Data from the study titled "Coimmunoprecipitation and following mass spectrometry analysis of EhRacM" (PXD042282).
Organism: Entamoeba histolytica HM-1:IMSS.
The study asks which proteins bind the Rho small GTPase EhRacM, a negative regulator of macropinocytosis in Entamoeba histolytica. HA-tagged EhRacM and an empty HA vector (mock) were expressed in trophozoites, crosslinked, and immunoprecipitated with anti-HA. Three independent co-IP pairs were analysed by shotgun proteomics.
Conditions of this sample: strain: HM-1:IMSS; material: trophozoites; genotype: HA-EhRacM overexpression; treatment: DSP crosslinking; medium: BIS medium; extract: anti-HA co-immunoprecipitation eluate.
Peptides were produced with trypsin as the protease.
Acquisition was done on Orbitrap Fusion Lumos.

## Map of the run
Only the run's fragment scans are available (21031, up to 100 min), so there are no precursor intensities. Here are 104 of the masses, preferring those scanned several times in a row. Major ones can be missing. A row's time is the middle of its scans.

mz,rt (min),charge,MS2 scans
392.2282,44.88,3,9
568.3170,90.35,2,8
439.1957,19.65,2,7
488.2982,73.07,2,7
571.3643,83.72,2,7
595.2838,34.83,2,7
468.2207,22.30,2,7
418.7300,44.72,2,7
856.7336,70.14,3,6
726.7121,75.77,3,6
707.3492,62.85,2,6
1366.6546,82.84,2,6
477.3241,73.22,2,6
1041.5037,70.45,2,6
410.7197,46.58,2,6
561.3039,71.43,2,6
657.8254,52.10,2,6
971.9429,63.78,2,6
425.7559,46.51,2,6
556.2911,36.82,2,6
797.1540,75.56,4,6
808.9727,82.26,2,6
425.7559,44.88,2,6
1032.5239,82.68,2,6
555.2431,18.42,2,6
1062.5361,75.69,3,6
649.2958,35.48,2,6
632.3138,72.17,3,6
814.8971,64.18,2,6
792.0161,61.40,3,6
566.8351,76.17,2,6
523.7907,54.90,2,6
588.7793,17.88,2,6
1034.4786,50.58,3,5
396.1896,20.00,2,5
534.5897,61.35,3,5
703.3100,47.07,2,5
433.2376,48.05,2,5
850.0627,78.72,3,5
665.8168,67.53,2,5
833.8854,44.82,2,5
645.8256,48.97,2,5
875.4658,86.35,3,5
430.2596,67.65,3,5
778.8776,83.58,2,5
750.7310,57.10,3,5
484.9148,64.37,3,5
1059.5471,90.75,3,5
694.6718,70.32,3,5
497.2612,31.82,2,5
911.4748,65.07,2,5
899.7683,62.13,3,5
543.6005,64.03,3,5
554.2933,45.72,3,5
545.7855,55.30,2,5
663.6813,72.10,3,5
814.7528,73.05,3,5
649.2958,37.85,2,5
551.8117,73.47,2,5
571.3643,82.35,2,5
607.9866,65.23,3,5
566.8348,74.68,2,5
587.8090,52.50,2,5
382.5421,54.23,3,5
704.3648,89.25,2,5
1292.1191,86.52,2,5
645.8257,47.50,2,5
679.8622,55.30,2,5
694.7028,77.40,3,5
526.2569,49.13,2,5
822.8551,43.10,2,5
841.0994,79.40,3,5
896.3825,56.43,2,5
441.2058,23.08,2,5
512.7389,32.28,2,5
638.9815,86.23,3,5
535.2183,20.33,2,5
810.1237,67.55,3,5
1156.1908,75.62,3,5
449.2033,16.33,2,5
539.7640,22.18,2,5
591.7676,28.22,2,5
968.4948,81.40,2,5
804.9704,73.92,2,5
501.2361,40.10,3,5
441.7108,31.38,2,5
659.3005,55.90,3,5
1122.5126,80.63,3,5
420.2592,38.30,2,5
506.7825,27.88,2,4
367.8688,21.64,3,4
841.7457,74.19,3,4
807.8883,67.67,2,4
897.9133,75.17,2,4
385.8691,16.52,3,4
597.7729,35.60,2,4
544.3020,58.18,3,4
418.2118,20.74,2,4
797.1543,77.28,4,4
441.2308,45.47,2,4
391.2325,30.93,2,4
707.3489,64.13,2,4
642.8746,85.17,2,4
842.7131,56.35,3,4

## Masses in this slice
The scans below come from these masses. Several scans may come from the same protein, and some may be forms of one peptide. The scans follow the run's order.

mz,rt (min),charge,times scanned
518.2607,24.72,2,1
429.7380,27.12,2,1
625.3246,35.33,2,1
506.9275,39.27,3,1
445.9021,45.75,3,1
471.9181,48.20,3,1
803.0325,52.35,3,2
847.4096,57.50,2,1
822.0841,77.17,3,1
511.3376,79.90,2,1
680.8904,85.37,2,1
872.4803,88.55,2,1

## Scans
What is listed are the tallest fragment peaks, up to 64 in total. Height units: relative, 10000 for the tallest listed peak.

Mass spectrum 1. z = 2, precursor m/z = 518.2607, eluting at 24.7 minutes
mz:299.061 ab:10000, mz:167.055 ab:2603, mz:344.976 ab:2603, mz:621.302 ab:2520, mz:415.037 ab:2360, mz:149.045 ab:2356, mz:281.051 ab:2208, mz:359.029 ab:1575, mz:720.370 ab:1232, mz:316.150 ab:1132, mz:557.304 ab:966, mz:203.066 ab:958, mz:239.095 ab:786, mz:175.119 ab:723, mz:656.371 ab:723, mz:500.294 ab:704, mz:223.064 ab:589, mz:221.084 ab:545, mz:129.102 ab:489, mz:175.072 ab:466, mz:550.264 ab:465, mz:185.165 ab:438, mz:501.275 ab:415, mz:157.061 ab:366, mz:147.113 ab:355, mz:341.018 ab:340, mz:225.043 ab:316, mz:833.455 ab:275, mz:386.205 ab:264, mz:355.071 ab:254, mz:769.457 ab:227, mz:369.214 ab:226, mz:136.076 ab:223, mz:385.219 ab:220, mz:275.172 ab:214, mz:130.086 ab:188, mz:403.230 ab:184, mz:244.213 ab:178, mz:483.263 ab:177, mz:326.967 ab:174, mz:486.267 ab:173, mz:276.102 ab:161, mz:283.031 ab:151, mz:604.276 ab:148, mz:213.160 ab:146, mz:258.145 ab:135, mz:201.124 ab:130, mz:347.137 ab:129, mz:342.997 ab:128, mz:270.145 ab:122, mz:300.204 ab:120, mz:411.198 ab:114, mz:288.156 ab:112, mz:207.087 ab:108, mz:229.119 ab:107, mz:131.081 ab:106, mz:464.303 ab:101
Annotation: {"y1-18": 129.10, "y1-17": 130.09, "y1": 147.11, "a2": 175.07, "b2": 203.07, "y2-17": 258.15, "y2": 275.17, "a3": 288.16, "b3": 316.15, "AM[Oxidation]Q internal": 347.14, "y3-18": 385.22, "y3-17": 386.21, "y3": 403.23, "y4-64": 486.27, "y4": 550.26, "y5-64": 557.30, "y5-17": 604.28, "y5": 621.30, "y6-64": 656.37, "y6": 720.37, "y7-64": 769.46, "y7": 833.46}
Best hit: SDLVAM[Oxidation]QQK [0.99]
Protein: Calponin-homology (CH) domain-containing protein (EHI_154330, C4M596)

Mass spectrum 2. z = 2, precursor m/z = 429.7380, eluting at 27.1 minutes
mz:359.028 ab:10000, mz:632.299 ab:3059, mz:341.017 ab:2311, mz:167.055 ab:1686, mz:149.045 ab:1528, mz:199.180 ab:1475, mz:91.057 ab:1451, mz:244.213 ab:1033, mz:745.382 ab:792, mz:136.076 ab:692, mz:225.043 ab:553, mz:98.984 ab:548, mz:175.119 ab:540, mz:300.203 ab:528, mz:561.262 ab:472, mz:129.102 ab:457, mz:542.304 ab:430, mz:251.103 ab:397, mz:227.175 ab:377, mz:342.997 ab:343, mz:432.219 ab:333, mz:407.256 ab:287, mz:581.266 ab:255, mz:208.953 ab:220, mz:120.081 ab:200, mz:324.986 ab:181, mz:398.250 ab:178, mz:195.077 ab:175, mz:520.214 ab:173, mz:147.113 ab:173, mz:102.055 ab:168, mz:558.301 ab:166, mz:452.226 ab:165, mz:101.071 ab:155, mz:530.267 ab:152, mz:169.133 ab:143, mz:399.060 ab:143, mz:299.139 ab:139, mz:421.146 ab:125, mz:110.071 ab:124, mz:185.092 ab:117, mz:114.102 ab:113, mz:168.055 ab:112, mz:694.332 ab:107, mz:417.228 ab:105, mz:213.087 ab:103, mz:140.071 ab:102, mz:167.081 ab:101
Annotation: {"immonium Q": 101.07, "immonium E": 102.06, "y1": 175.12, "a2": 199.18, "b2": 227.18, "y3": 432.22, "y4": 561.26, "y5": 632.30, "y6": 745.38}
Best hit: LLAEQER [0.99]
Protein: Calponin-homology (CH) domain-containing protein (EHI_154330, C4M596)

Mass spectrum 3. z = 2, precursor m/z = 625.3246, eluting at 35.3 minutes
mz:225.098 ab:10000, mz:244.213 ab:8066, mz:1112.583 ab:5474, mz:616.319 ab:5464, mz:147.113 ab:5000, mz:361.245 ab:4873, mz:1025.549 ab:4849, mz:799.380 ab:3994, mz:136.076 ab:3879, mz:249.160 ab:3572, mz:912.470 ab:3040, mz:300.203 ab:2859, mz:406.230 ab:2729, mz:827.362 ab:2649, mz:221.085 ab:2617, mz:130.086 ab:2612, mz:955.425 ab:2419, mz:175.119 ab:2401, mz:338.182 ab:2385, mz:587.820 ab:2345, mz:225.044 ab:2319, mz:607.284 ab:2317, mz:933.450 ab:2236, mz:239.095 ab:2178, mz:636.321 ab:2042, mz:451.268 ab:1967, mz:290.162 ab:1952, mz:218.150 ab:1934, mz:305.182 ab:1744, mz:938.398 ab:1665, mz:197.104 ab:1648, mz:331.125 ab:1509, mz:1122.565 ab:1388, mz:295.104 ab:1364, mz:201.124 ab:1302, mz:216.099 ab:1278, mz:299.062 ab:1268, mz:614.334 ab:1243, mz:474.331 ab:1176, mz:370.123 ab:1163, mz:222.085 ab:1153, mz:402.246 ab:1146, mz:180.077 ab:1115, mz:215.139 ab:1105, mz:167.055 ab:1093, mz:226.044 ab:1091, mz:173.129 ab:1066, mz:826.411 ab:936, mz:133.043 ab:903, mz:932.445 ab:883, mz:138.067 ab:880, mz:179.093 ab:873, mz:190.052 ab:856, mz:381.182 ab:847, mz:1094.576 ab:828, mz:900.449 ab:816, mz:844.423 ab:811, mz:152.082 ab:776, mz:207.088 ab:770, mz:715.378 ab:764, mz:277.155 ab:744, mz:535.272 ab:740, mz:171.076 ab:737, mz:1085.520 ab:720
Annotation: {"y1-17": 130.09, "immonium Y": 136.08, "y1": 147.11, "a2": 197.10, "y2-17": 201.12, "b2-18": 207.09, "y2": 218.15, "b2": 225.10, "IY-28 internal": 249.16, "IY internal": 277.16, "y3": 305.18, "b3": 338.18, "y4": 406.23, "b4": 451.27, "y5": 535.27, "b5": 614.33, "p-18(2+)": 616.32, "y6": 636.32, "b6": 715.38, "y7": 799.38, "b7-18": 826.41, "b7": 844.42, "y8": 912.47, "y9": 1025.55, "b10-18": 1085.52, "y10-18": 1094.58, "y10": 1112.58}
Best hit: HSLIYTETSAK [0.99]
Protein: Rab family GTPase (EHI_130670, A0A8U0WQ29)

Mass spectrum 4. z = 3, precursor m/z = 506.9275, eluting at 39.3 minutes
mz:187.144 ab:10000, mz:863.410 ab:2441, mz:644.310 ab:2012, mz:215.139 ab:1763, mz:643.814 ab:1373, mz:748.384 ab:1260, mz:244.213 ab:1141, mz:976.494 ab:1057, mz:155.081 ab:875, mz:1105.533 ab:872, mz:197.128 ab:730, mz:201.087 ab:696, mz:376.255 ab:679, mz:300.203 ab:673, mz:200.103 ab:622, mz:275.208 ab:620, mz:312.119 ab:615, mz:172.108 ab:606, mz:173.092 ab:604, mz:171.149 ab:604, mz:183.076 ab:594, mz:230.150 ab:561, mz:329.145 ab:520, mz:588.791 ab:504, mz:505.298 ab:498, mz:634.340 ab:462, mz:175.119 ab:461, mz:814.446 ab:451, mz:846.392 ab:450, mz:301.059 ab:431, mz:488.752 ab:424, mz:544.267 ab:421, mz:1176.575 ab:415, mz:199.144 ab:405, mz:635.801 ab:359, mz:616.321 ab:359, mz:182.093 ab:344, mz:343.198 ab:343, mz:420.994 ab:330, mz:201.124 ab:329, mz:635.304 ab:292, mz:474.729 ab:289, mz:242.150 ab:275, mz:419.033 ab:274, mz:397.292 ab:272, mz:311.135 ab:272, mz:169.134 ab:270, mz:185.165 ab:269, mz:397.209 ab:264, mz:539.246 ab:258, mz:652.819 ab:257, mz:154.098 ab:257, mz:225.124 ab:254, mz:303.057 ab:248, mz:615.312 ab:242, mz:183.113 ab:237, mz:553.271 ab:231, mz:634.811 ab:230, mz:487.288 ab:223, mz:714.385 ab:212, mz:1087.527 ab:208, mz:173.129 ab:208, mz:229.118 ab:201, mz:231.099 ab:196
Annotation: {"QA-28 internal": 172.11, "AE-28 internal": 173.09, "AE-18 internal": 183.08, "a2": 187.14, "b2-18": 197.13, "QA internal": 200.10, "AE internal": 201.09, "ID-28 internal": 201.12, "b2": 215.14, "ID internal": 229.12, "TK internal": 230.15, "ET internal": 231.10, "LQ internal": 242.15, "y2": 275.21, "QAE-18 internal": 311.14, "QAE internal": 329.15, "b3": 343.20, "y3": 376.26, "b4-17": 397.21, "y4-18": 487.29, "y8(2+)": 488.75, "y4": 505.30, "y9-18(2+)": 544.27, "y9(2+)": 553.27, "y10(2+)": 588.79, "y5": 634.34, "y11-18(2+)": 643.81, "y11-17(2+)": 644.31, "y11(2+)": 652.82, "y6": 748.38, "y7-17": 846.39, "y7": 863.41, "y8": 976.49, "y9-18": 1087.53, "y9": 1105.53, "y10": 1176.58}
Best hit: TLQAEIDNEETKK [0.99]
Protein: Calponin-homology (CH) domain-containing protein (EHI_154330, C4M596)

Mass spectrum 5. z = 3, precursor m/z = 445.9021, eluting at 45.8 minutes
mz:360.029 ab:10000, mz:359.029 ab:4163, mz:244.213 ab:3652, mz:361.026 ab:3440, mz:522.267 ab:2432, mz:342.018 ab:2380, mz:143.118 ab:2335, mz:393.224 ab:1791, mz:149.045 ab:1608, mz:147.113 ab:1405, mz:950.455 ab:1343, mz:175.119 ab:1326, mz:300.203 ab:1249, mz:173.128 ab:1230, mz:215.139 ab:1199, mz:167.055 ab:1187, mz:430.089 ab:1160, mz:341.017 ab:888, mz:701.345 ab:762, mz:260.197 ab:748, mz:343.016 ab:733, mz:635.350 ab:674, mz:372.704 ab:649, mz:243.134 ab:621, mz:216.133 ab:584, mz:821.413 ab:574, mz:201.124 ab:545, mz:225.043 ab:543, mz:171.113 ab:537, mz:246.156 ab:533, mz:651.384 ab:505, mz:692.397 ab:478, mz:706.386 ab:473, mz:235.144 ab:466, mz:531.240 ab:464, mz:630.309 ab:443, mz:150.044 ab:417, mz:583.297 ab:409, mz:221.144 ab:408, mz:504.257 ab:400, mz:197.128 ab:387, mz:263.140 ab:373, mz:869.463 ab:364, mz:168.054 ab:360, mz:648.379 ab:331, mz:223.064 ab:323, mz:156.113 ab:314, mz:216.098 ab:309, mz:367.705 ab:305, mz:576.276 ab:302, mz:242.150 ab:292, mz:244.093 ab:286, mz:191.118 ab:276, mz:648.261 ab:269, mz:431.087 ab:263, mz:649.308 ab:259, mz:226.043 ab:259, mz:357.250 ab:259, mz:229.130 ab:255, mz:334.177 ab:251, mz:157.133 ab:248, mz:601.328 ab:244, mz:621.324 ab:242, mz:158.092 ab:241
Annotation: {"a2": 143.12, "y1-17": 158.09, "b2": 171.11, "y1": 175.12, "y2-17": 229.13, "y2": 246.16, "y3": 393.22, "y4-18": 504.26, "y4": 522.27, "y10(2+)": 583.30, "b6": 630.31, "y5": 635.35, "b7": 701.35, "y6": 706.39, "y7": 821.41, "y8": 950.46}
Best hit: AVSKEDALEFAR [0.99]
Protein: Rab family GTPase (EHI_130670, A0A8U0WQ29)

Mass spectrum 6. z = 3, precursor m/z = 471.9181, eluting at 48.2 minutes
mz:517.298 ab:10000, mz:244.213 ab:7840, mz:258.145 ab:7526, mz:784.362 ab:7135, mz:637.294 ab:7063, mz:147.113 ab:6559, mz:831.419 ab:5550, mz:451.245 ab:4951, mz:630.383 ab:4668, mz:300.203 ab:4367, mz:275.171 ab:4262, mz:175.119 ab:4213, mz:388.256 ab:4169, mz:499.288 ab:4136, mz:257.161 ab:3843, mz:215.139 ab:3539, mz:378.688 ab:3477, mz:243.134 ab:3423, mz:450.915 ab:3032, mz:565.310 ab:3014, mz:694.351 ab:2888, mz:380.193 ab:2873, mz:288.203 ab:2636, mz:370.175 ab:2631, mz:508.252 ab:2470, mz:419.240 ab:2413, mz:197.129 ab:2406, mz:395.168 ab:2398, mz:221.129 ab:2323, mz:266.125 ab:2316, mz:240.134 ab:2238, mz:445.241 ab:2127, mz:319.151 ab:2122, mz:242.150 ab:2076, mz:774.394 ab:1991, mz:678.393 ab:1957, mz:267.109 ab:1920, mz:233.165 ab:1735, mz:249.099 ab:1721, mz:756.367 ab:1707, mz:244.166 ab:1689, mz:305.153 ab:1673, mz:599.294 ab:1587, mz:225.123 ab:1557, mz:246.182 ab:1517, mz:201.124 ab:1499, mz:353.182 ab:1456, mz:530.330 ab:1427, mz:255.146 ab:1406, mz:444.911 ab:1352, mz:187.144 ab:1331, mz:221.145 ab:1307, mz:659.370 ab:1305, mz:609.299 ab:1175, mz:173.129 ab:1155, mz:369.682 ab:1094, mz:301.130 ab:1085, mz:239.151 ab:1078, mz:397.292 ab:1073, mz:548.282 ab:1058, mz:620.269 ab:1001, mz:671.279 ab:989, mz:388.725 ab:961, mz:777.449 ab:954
Annotation: {"y1": 147.11, "a2": 215.14, "b2-18": 225.12, "IQ internal": 242.15, "b2": 243.13, "EH-18 internal": 249.10, "y2-18": 257.16, "y2-17": 258.15, "HQ internal": 266.13, "EH internal": 267.11, "y2": 275.17, "b5(2+)": 319.15, "b3": 380.19, "y3": 388.26, "EHQ internal": 395.17, "y7-17(2+)": 445.24, "y4-18": 499.29, "b4": 508.25, "y4": 517.30, "a5": 609.30, "b5-17": 620.27, "y5": 630.38, "b5": 637.29, "a6": 756.37, "y6": 777.45, "b6": 784.36}
Best hit: LEHQEFIEIQK [0.99]
Protein: Calponin-homology (CH) domain-containing protein (EHI_154330, C4M596)

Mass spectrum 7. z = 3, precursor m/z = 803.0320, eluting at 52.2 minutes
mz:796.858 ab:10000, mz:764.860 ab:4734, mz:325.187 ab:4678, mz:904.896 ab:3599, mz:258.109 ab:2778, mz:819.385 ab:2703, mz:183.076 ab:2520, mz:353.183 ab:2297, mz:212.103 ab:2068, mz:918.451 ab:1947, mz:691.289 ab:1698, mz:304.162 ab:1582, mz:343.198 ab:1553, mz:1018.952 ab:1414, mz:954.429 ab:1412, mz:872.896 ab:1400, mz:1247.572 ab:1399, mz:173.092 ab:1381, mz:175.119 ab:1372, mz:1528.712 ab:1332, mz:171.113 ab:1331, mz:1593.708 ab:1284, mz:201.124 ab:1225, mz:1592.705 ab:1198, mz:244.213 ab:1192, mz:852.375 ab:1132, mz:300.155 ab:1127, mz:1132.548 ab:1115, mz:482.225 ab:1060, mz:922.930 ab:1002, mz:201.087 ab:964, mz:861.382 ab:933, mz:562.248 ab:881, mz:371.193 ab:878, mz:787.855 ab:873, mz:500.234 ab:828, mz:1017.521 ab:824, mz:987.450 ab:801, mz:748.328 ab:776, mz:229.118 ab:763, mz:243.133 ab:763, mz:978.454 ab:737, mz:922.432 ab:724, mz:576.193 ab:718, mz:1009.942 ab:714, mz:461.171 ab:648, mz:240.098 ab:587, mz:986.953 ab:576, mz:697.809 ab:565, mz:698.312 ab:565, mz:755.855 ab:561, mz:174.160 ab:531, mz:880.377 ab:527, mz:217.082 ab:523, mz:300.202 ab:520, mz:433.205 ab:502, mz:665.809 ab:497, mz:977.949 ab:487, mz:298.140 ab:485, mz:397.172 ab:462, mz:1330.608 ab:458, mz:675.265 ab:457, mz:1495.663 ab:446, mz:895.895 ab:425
Annotation: {"GI internal": 171.11, "a2": 173.09, "y1": 175.12, "b2-18": 183.08, "b2": 201.09, "EV-28 internal": 201.12, "SE internal": 217.08, "EV internal": 229.12, "b3-18": 240.10, "IE internal": 243.13, "b3": 258.11, "GIE internal": 300.16, "y2": 304.16, "a4": 343.20, "b4-18": 353.18, "b4": 371.19, "y3": 433.21, "PTM[Oxidation]D internal": 461.17, "b5-18": 482.23, "b5": 500.23, "y4": 562.25, "PTM[Oxidation]DD internal": 576.19, "y11-64(2+)": 665.81, "PTM[Oxidation]DDV internal": 675.27, "y5": 691.29, "y11(2+)": 697.81, "y11(2+) isotope": 698.31, "y12(2+)": 748.33, "y13-64(2+)": 764.86, "y13-18(2+)": 787.86, "y13(2+)": 796.86, "y6": 819.39, "y14-18(2+)": 852.38, "y14(2+)": 861.38, "y15-64(2+)": 872.90, "y15-18(2+)": 895.90, "y15(2+)": 904.90, "y7": 918.45, "y16-64(2+)": 922.43, "y16-64(2+) isotope": 922.93, "y16(2+)": 954.43, "y17-64(2+)": 986.95, "y17-64(2+) isotope": 987.45, "y17-18(2+)": 1009.94, "y8": 1017.52, "y17(2+)": 1018.95, "y9": 1132.55, "y10": 1247.57, "y11-64": 1330.61, "y12": 1495.66, "y13-64": 1528.71, "y13": 1592.71, "y13 isotope": 1593.71}
Best hit: EAGIEVSEPTM[Oxidation]DDVVKEEEER [0.99]
Protein: Calponin-homology (CH) domain-containing protein (EHI_154330, C4M596)

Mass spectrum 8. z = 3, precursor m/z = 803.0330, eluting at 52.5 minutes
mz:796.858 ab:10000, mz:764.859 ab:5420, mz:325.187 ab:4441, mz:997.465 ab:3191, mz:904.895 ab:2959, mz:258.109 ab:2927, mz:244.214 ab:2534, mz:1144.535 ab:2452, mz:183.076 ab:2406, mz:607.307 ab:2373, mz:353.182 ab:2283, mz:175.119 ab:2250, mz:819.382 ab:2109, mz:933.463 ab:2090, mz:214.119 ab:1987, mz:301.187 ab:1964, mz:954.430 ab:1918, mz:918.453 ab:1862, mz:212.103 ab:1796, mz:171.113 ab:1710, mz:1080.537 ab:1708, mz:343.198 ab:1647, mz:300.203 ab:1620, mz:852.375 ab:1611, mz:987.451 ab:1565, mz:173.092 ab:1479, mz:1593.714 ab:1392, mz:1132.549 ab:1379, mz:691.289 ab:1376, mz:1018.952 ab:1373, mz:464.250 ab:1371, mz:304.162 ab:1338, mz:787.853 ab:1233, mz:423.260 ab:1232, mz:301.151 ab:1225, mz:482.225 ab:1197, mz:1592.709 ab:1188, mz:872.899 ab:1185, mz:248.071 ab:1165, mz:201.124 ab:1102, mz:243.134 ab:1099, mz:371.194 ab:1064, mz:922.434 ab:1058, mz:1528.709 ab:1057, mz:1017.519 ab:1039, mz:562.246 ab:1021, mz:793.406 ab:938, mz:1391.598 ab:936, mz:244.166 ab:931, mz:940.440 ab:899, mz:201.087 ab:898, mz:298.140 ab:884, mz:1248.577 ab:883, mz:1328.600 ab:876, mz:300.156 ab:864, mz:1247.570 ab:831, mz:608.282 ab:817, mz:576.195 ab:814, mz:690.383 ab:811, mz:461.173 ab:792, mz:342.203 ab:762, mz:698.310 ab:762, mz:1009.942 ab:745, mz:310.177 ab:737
The same precursor as scan 7 and at about the same time. The peaks in common include scan 7's y8, y9, y10, y13, y13(2+), y15(2+), y16(2+) and y17(2+).
Annotation: {"GI internal": 171.11, "a2": 173.09, "y1": 175.12, "b2-18": 183.08, "b2": 201.09, "IE internal": 243.13, "b3": 258.11, "GIE internal": 300.16, "y2": 304.16, "IEV internal": 342.20, "a4": 343.20, "b4-18": 353.18, "b4": 371.19, "PTM[Oxidation]D internal": 461.17, "b5-18": 482.23, "y4": 562.25, "PTM[Oxidation]DD internal": 576.20, "y5": 691.29, "y13-64(2+)": 764.86, "y13-18(2+)": 787.85, "y13(2+)": 796.86, "y6": 819.38, "y14-18(2+)": 852.38, "y15-64(2+)": 872.90, "y15(2+)": 904.90, "y7": 918.45, "y16-64(2+)": 922.43, "y16(2+)": 954.43, "y17-18(2+)": 1009.94, "y8": 1017.52, "y17(2+)": 1018.95, "y9": 1132.55, "y10": 1247.57, "y10 isotope": 1248.58, "y13-64": 1528.71, "y13": 1592.71, "y13 isotope": 1593.71}
Best hit: EAGIEVSEPTM[Oxidation]DDVVKEEEER [0.99]
Protein: Calponin-homology (CH) domain-containing protein (EHI_154330, C4M596)

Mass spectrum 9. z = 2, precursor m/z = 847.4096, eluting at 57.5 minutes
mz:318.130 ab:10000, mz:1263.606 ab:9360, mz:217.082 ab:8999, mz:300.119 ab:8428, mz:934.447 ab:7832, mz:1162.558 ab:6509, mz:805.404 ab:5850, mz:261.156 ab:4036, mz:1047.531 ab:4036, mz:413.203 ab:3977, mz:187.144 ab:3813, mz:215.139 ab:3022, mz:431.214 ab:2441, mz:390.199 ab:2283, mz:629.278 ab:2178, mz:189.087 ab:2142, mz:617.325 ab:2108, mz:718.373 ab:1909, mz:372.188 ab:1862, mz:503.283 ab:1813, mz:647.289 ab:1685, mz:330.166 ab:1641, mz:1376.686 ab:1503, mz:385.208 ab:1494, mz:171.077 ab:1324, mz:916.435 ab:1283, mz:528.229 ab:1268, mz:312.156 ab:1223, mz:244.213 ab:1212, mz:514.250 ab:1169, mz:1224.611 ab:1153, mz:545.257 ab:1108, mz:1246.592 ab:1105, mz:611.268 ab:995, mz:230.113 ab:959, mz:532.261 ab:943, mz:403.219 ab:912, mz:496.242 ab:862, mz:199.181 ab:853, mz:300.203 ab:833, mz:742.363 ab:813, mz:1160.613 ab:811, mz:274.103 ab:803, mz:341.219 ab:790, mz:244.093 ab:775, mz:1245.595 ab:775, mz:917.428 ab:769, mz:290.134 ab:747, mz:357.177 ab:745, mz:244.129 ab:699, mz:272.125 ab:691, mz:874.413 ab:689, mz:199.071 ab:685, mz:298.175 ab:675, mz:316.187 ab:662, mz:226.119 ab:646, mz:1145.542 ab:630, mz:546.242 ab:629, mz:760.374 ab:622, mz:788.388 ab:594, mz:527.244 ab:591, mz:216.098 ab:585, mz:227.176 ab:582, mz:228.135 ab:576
Annotation: {"TL-28 internal": 187.14, "a2": 189.09, "b2-18": 199.07, "TL internal": 215.14, "TN internal": 216.10, "b2": 217.08, "NL internal": 228.14, "EN internal": 244.09, "y2-17": 244.13, "y2": 261.16, "a3": 290.13, "TLT-18 internal": 298.18, "b3-18": 300.12, "DTL-18 internal": 312.16, "TLT internal": 316.19, "b3": 318.13, "DTL internal": 330.17, "NLE internal": 357.18, "y3-18": 372.19, "y3": 390.20, "a4": 403.22, "b4-18": 413.20, "b4": 431.21, "y4": 503.28, "b5-18": 514.25, "b5": 532.26, "y5": 617.33, "b6-18": 629.28, "b6": 647.29, "y6": 718.37, "b7-18": 742.36, "b7": 760.37, "y7": 805.40, "y8-18": 916.44, "y8-17": 917.43, "y8": 934.45, "y9": 1047.53, "y10-17": 1145.54, "y10": 1162.56, "y11-18": 1245.60, "y11-18 isotope": 1246.59, "y11": 1263.61, "y12": 1376.69}
Best hit: TDTLTDIESTNLENK [0.99]
Protein: Calponin-homology (CH) domain-containing protein (EHI_154330, C4M596)

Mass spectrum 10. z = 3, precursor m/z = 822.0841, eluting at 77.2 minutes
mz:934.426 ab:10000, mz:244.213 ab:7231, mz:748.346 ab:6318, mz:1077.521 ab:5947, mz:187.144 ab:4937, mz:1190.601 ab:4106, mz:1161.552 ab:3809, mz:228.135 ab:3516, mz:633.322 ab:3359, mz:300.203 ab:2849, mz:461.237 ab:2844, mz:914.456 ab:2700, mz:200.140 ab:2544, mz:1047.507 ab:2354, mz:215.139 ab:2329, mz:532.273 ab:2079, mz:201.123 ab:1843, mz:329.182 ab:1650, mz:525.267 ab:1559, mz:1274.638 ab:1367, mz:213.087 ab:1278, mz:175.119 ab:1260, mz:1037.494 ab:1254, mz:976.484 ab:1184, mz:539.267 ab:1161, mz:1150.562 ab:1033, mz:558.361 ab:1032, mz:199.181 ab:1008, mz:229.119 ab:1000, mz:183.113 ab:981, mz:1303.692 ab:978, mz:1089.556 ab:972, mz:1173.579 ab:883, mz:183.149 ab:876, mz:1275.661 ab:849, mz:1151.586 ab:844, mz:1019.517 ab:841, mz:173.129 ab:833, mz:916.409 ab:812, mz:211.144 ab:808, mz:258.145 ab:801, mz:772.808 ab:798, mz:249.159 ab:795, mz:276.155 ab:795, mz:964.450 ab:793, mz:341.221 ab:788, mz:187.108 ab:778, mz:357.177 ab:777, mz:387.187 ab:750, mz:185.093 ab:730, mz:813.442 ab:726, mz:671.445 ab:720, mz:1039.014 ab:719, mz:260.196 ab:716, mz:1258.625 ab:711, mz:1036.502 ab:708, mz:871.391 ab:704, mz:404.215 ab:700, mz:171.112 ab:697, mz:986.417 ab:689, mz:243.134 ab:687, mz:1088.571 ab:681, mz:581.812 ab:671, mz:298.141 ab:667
Annotation: {"a2": 187.14, "LN-28 internal": 200.14, "ID-28 internal": 201.12, "b2": 215.14, "LN internal": 228.14, "ID internal": 229.12, "y2-18": 258.15, "y2": 276.16, "b3": 329.18, "LNI internal": 341.22, "y3-17": 387.19, "y3": 404.22, "y4": 461.24, "y5": 532.27, "b9(2+)": 539.27, "y6": 633.32, "y7": 748.35, "b8": 914.46, "y8-18": 916.41, "y8": 934.43, "y9": 1047.51, "b9": 1077.52, "b20-18(2+)": 1150.56, "y10": 1161.55, "b10-17": 1173.58, "b10": 1190.60, "y11": 1274.64, "b11": 1303.69}
Best hit: TLNIDKNDYIINIWDTAGQEK [0.99]
Protein: Ras-related protein Rab-21 (EHI_129330, A0A8U0WP81)

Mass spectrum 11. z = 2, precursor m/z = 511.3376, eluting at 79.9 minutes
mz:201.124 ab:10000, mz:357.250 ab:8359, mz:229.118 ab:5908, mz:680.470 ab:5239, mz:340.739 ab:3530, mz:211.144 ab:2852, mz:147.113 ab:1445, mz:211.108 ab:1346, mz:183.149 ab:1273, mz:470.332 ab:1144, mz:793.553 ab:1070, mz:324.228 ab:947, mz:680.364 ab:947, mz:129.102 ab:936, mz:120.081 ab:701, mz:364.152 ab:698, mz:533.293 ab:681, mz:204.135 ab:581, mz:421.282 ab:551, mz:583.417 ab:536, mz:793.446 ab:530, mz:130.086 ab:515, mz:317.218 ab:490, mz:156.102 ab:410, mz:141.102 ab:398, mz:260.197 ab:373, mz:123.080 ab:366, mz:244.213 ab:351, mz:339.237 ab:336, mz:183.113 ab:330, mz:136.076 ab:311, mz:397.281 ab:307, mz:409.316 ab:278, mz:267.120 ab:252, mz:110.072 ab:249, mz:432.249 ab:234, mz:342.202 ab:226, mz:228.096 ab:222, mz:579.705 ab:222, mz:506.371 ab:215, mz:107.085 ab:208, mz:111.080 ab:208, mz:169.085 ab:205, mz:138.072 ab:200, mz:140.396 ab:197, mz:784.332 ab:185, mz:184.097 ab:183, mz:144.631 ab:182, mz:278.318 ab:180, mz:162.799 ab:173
Annotation: {"y1-18": 129.10, "y1-17": 130.09, "y1": 147.11, "LP-28 internal": 183.15, "a2": 201.12, "b2-18": 211.11, "LP internal": 211.14, "b2": 229.12, "y2": 260.20, "ILP internal": 324.23, "y3-18": 339.24, "y6(2+)": 340.74, "b3": 342.20, "y3": 357.25, "y7(2+)": 397.28, "PIIP internal": 421.28, "y4": 470.33, "y5": 583.42, "y6": 680.47, "y7": 793.55}
Best hit: DILPIIPLK [0.99]
Protein: Histidine ammonia-lyase (EHI_036510, C4M8F4)

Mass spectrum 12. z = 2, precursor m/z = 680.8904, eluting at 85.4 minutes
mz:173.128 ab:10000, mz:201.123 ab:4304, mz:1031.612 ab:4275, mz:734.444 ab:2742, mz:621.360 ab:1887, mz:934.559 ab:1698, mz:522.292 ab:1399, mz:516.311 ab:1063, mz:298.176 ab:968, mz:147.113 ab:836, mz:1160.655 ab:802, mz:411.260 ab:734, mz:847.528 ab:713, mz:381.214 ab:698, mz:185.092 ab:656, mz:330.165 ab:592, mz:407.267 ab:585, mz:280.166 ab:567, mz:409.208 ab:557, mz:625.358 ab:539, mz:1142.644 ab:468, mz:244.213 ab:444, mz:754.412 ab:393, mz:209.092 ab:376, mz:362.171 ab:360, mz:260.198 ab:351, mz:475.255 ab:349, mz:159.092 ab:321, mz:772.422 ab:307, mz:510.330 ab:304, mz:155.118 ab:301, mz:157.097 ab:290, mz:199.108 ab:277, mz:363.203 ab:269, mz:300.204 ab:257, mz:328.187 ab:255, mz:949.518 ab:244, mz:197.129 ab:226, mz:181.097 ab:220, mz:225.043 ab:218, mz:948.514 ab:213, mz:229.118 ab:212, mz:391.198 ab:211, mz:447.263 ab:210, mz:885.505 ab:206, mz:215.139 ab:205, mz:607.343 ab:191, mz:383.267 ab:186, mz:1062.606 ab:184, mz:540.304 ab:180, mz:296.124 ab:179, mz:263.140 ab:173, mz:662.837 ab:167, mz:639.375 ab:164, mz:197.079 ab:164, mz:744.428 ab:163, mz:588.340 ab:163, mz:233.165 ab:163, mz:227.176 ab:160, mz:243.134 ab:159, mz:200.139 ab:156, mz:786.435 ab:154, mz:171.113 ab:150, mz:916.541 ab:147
Annotation: {"y1": 147.11, "PS-28 internal": 157.10, "a2": 173.13, "PS internal": 185.09, "b2": 201.12, "IE-28 internal": 215.14, "IL internal": 227.18, "IE internal": 243.13, "y2": 260.20, "PSI-18 internal": 280.17, "PSI internal": 298.18, "LVD internal": 328.19, "b3": 330.17, "VDF internal": 362.17, "y3": 407.27, "b4-18": 409.21, "PSIL internal": 411.26, "LVDF internal": 475.26, "PSILV internal": 510.33, "y9(2+)": 516.31, "y4": 522.29, "y5": 621.36, "PSILVD internal": 625.36, "y6": 734.44, "y7": 847.53, "y8": 934.56, "y9": 1031.61, "y10-18": 1142.64, "y10": 1160.66}
Best hit: SIEPSILVDFIK [0.99]
Protein: Histidine ammonia-lyase (EHI_036510, C4M8F4)

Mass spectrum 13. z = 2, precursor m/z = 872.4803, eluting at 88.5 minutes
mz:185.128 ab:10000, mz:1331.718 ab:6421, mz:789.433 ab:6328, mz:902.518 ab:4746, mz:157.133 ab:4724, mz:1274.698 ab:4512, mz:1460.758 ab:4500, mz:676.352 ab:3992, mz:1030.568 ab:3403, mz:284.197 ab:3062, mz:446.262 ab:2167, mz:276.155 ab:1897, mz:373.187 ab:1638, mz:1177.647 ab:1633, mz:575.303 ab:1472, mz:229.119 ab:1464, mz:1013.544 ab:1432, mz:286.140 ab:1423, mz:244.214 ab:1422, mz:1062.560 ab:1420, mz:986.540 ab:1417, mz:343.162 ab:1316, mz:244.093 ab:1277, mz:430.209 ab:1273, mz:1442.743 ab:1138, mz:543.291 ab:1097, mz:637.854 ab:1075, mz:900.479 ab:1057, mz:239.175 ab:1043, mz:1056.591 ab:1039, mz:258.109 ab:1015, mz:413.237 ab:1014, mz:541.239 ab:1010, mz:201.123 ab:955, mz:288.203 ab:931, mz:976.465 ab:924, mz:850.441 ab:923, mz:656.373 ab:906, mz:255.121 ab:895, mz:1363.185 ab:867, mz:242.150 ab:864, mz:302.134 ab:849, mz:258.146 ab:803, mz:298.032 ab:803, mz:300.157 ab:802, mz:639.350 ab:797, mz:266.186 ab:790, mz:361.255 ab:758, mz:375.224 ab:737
Annotation: {"a2": 157.13, "b2": 185.13, "VE-28 internal": 201.12, "VE internal": 229.12, "QL internal": 242.15, "y2-18": 258.15, "b3-18": 266.19, "y2": 276.16, "b3": 284.20, "VEG internal": 286.14, "EAV internal": 300.16, "TEA internal": 302.13, "PFQ internal": 373.19, "y3": 375.22, "b4": 413.24, "GPFQ internal": 430.21, "y4": 446.26, "y5": 575.30, "y11(2+)": 637.85, "y6": 676.35, "y7": 789.43, "y8": 902.52, "y9-17": 1013.54, "y9": 1030.57, "y10": 1177.65, "y11": 1274.70, "y12": 1331.72, "y13-18": 1442.74, "y13": 1460.76}
Best hit: ALVEGPFQLLTEAVEK [0.99]
Protein: Small nuclear ribonucleoprotein Sm D2 (EHI_108640, C4M843)

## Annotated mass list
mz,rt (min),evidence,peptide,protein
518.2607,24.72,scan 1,SDLVAM[Oxidation]QQK,Calponin-homology (CH) domain-containing protein (C4M596)
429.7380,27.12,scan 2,LLAEQER,Calponin-homology (CH) domain-containing protein (C4M596)
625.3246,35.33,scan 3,HSLIYTETSAK,Rab family GTPase (A0A8U0WQ29)
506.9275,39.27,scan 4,TLQAEIDNEETKK,Calponin-homology (CH) domain-containing protein (C4M596)
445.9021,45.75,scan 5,AVSKEDALEFAR,Rab family GTPase (A0A8U0WQ29)
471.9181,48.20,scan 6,LEHQEFIEIQK,Calponin-homology (CH) domain-containing protein (C4M596)
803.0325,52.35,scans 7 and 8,EAGIEVSEPTM[Oxidation]DDVVKEEEER,Calponin-homology (CH) domain-containing protein (C4M596)
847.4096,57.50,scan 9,TDTLTDIESTNLENK,Calponin-homology (CH) domain-containing protein (C4M596)
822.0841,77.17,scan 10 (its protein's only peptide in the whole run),TLNIDKNDYIINIWDTAGQEK,Ras-related protein Rab-21 (A0A8U0WP81) (rests on one peptide)
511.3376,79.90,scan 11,DILPIIPLK,Histidine ammonia-lyase (C4M8F4)
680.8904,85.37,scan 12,SIEPSILVDFIK,Histidine ammonia-lyase (C4M8F4)
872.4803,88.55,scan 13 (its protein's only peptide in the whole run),ALVEGPFQLLTEAVEK,Small nuclear ribonucleoprotein Sm D2 (C4M843) (rests on one peptide)

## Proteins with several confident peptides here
- Scans 1, 2, 4, 6, 7, 8 and 9: 6 peptides of Calponin-homology (CH) domain-containing protein (EHI_154330, C4M596). These scans cover residues 472-493, 502-508, 552-566, 678-688 and 813-833 of its 946 residues.
- Scans 3 and 5: 2 peptides of Rab family GTPase (EHI_130670, A0A8U0WQ29). These scans cover residues 124-135 and 137-147 of its 194 residues.
- Scans 11 and 12: 2 peptides of Histidine ammonia-lyase (EHI_036510, C4M8F4). These scans cover residues 116-124 and 414-425 of its 440 residues.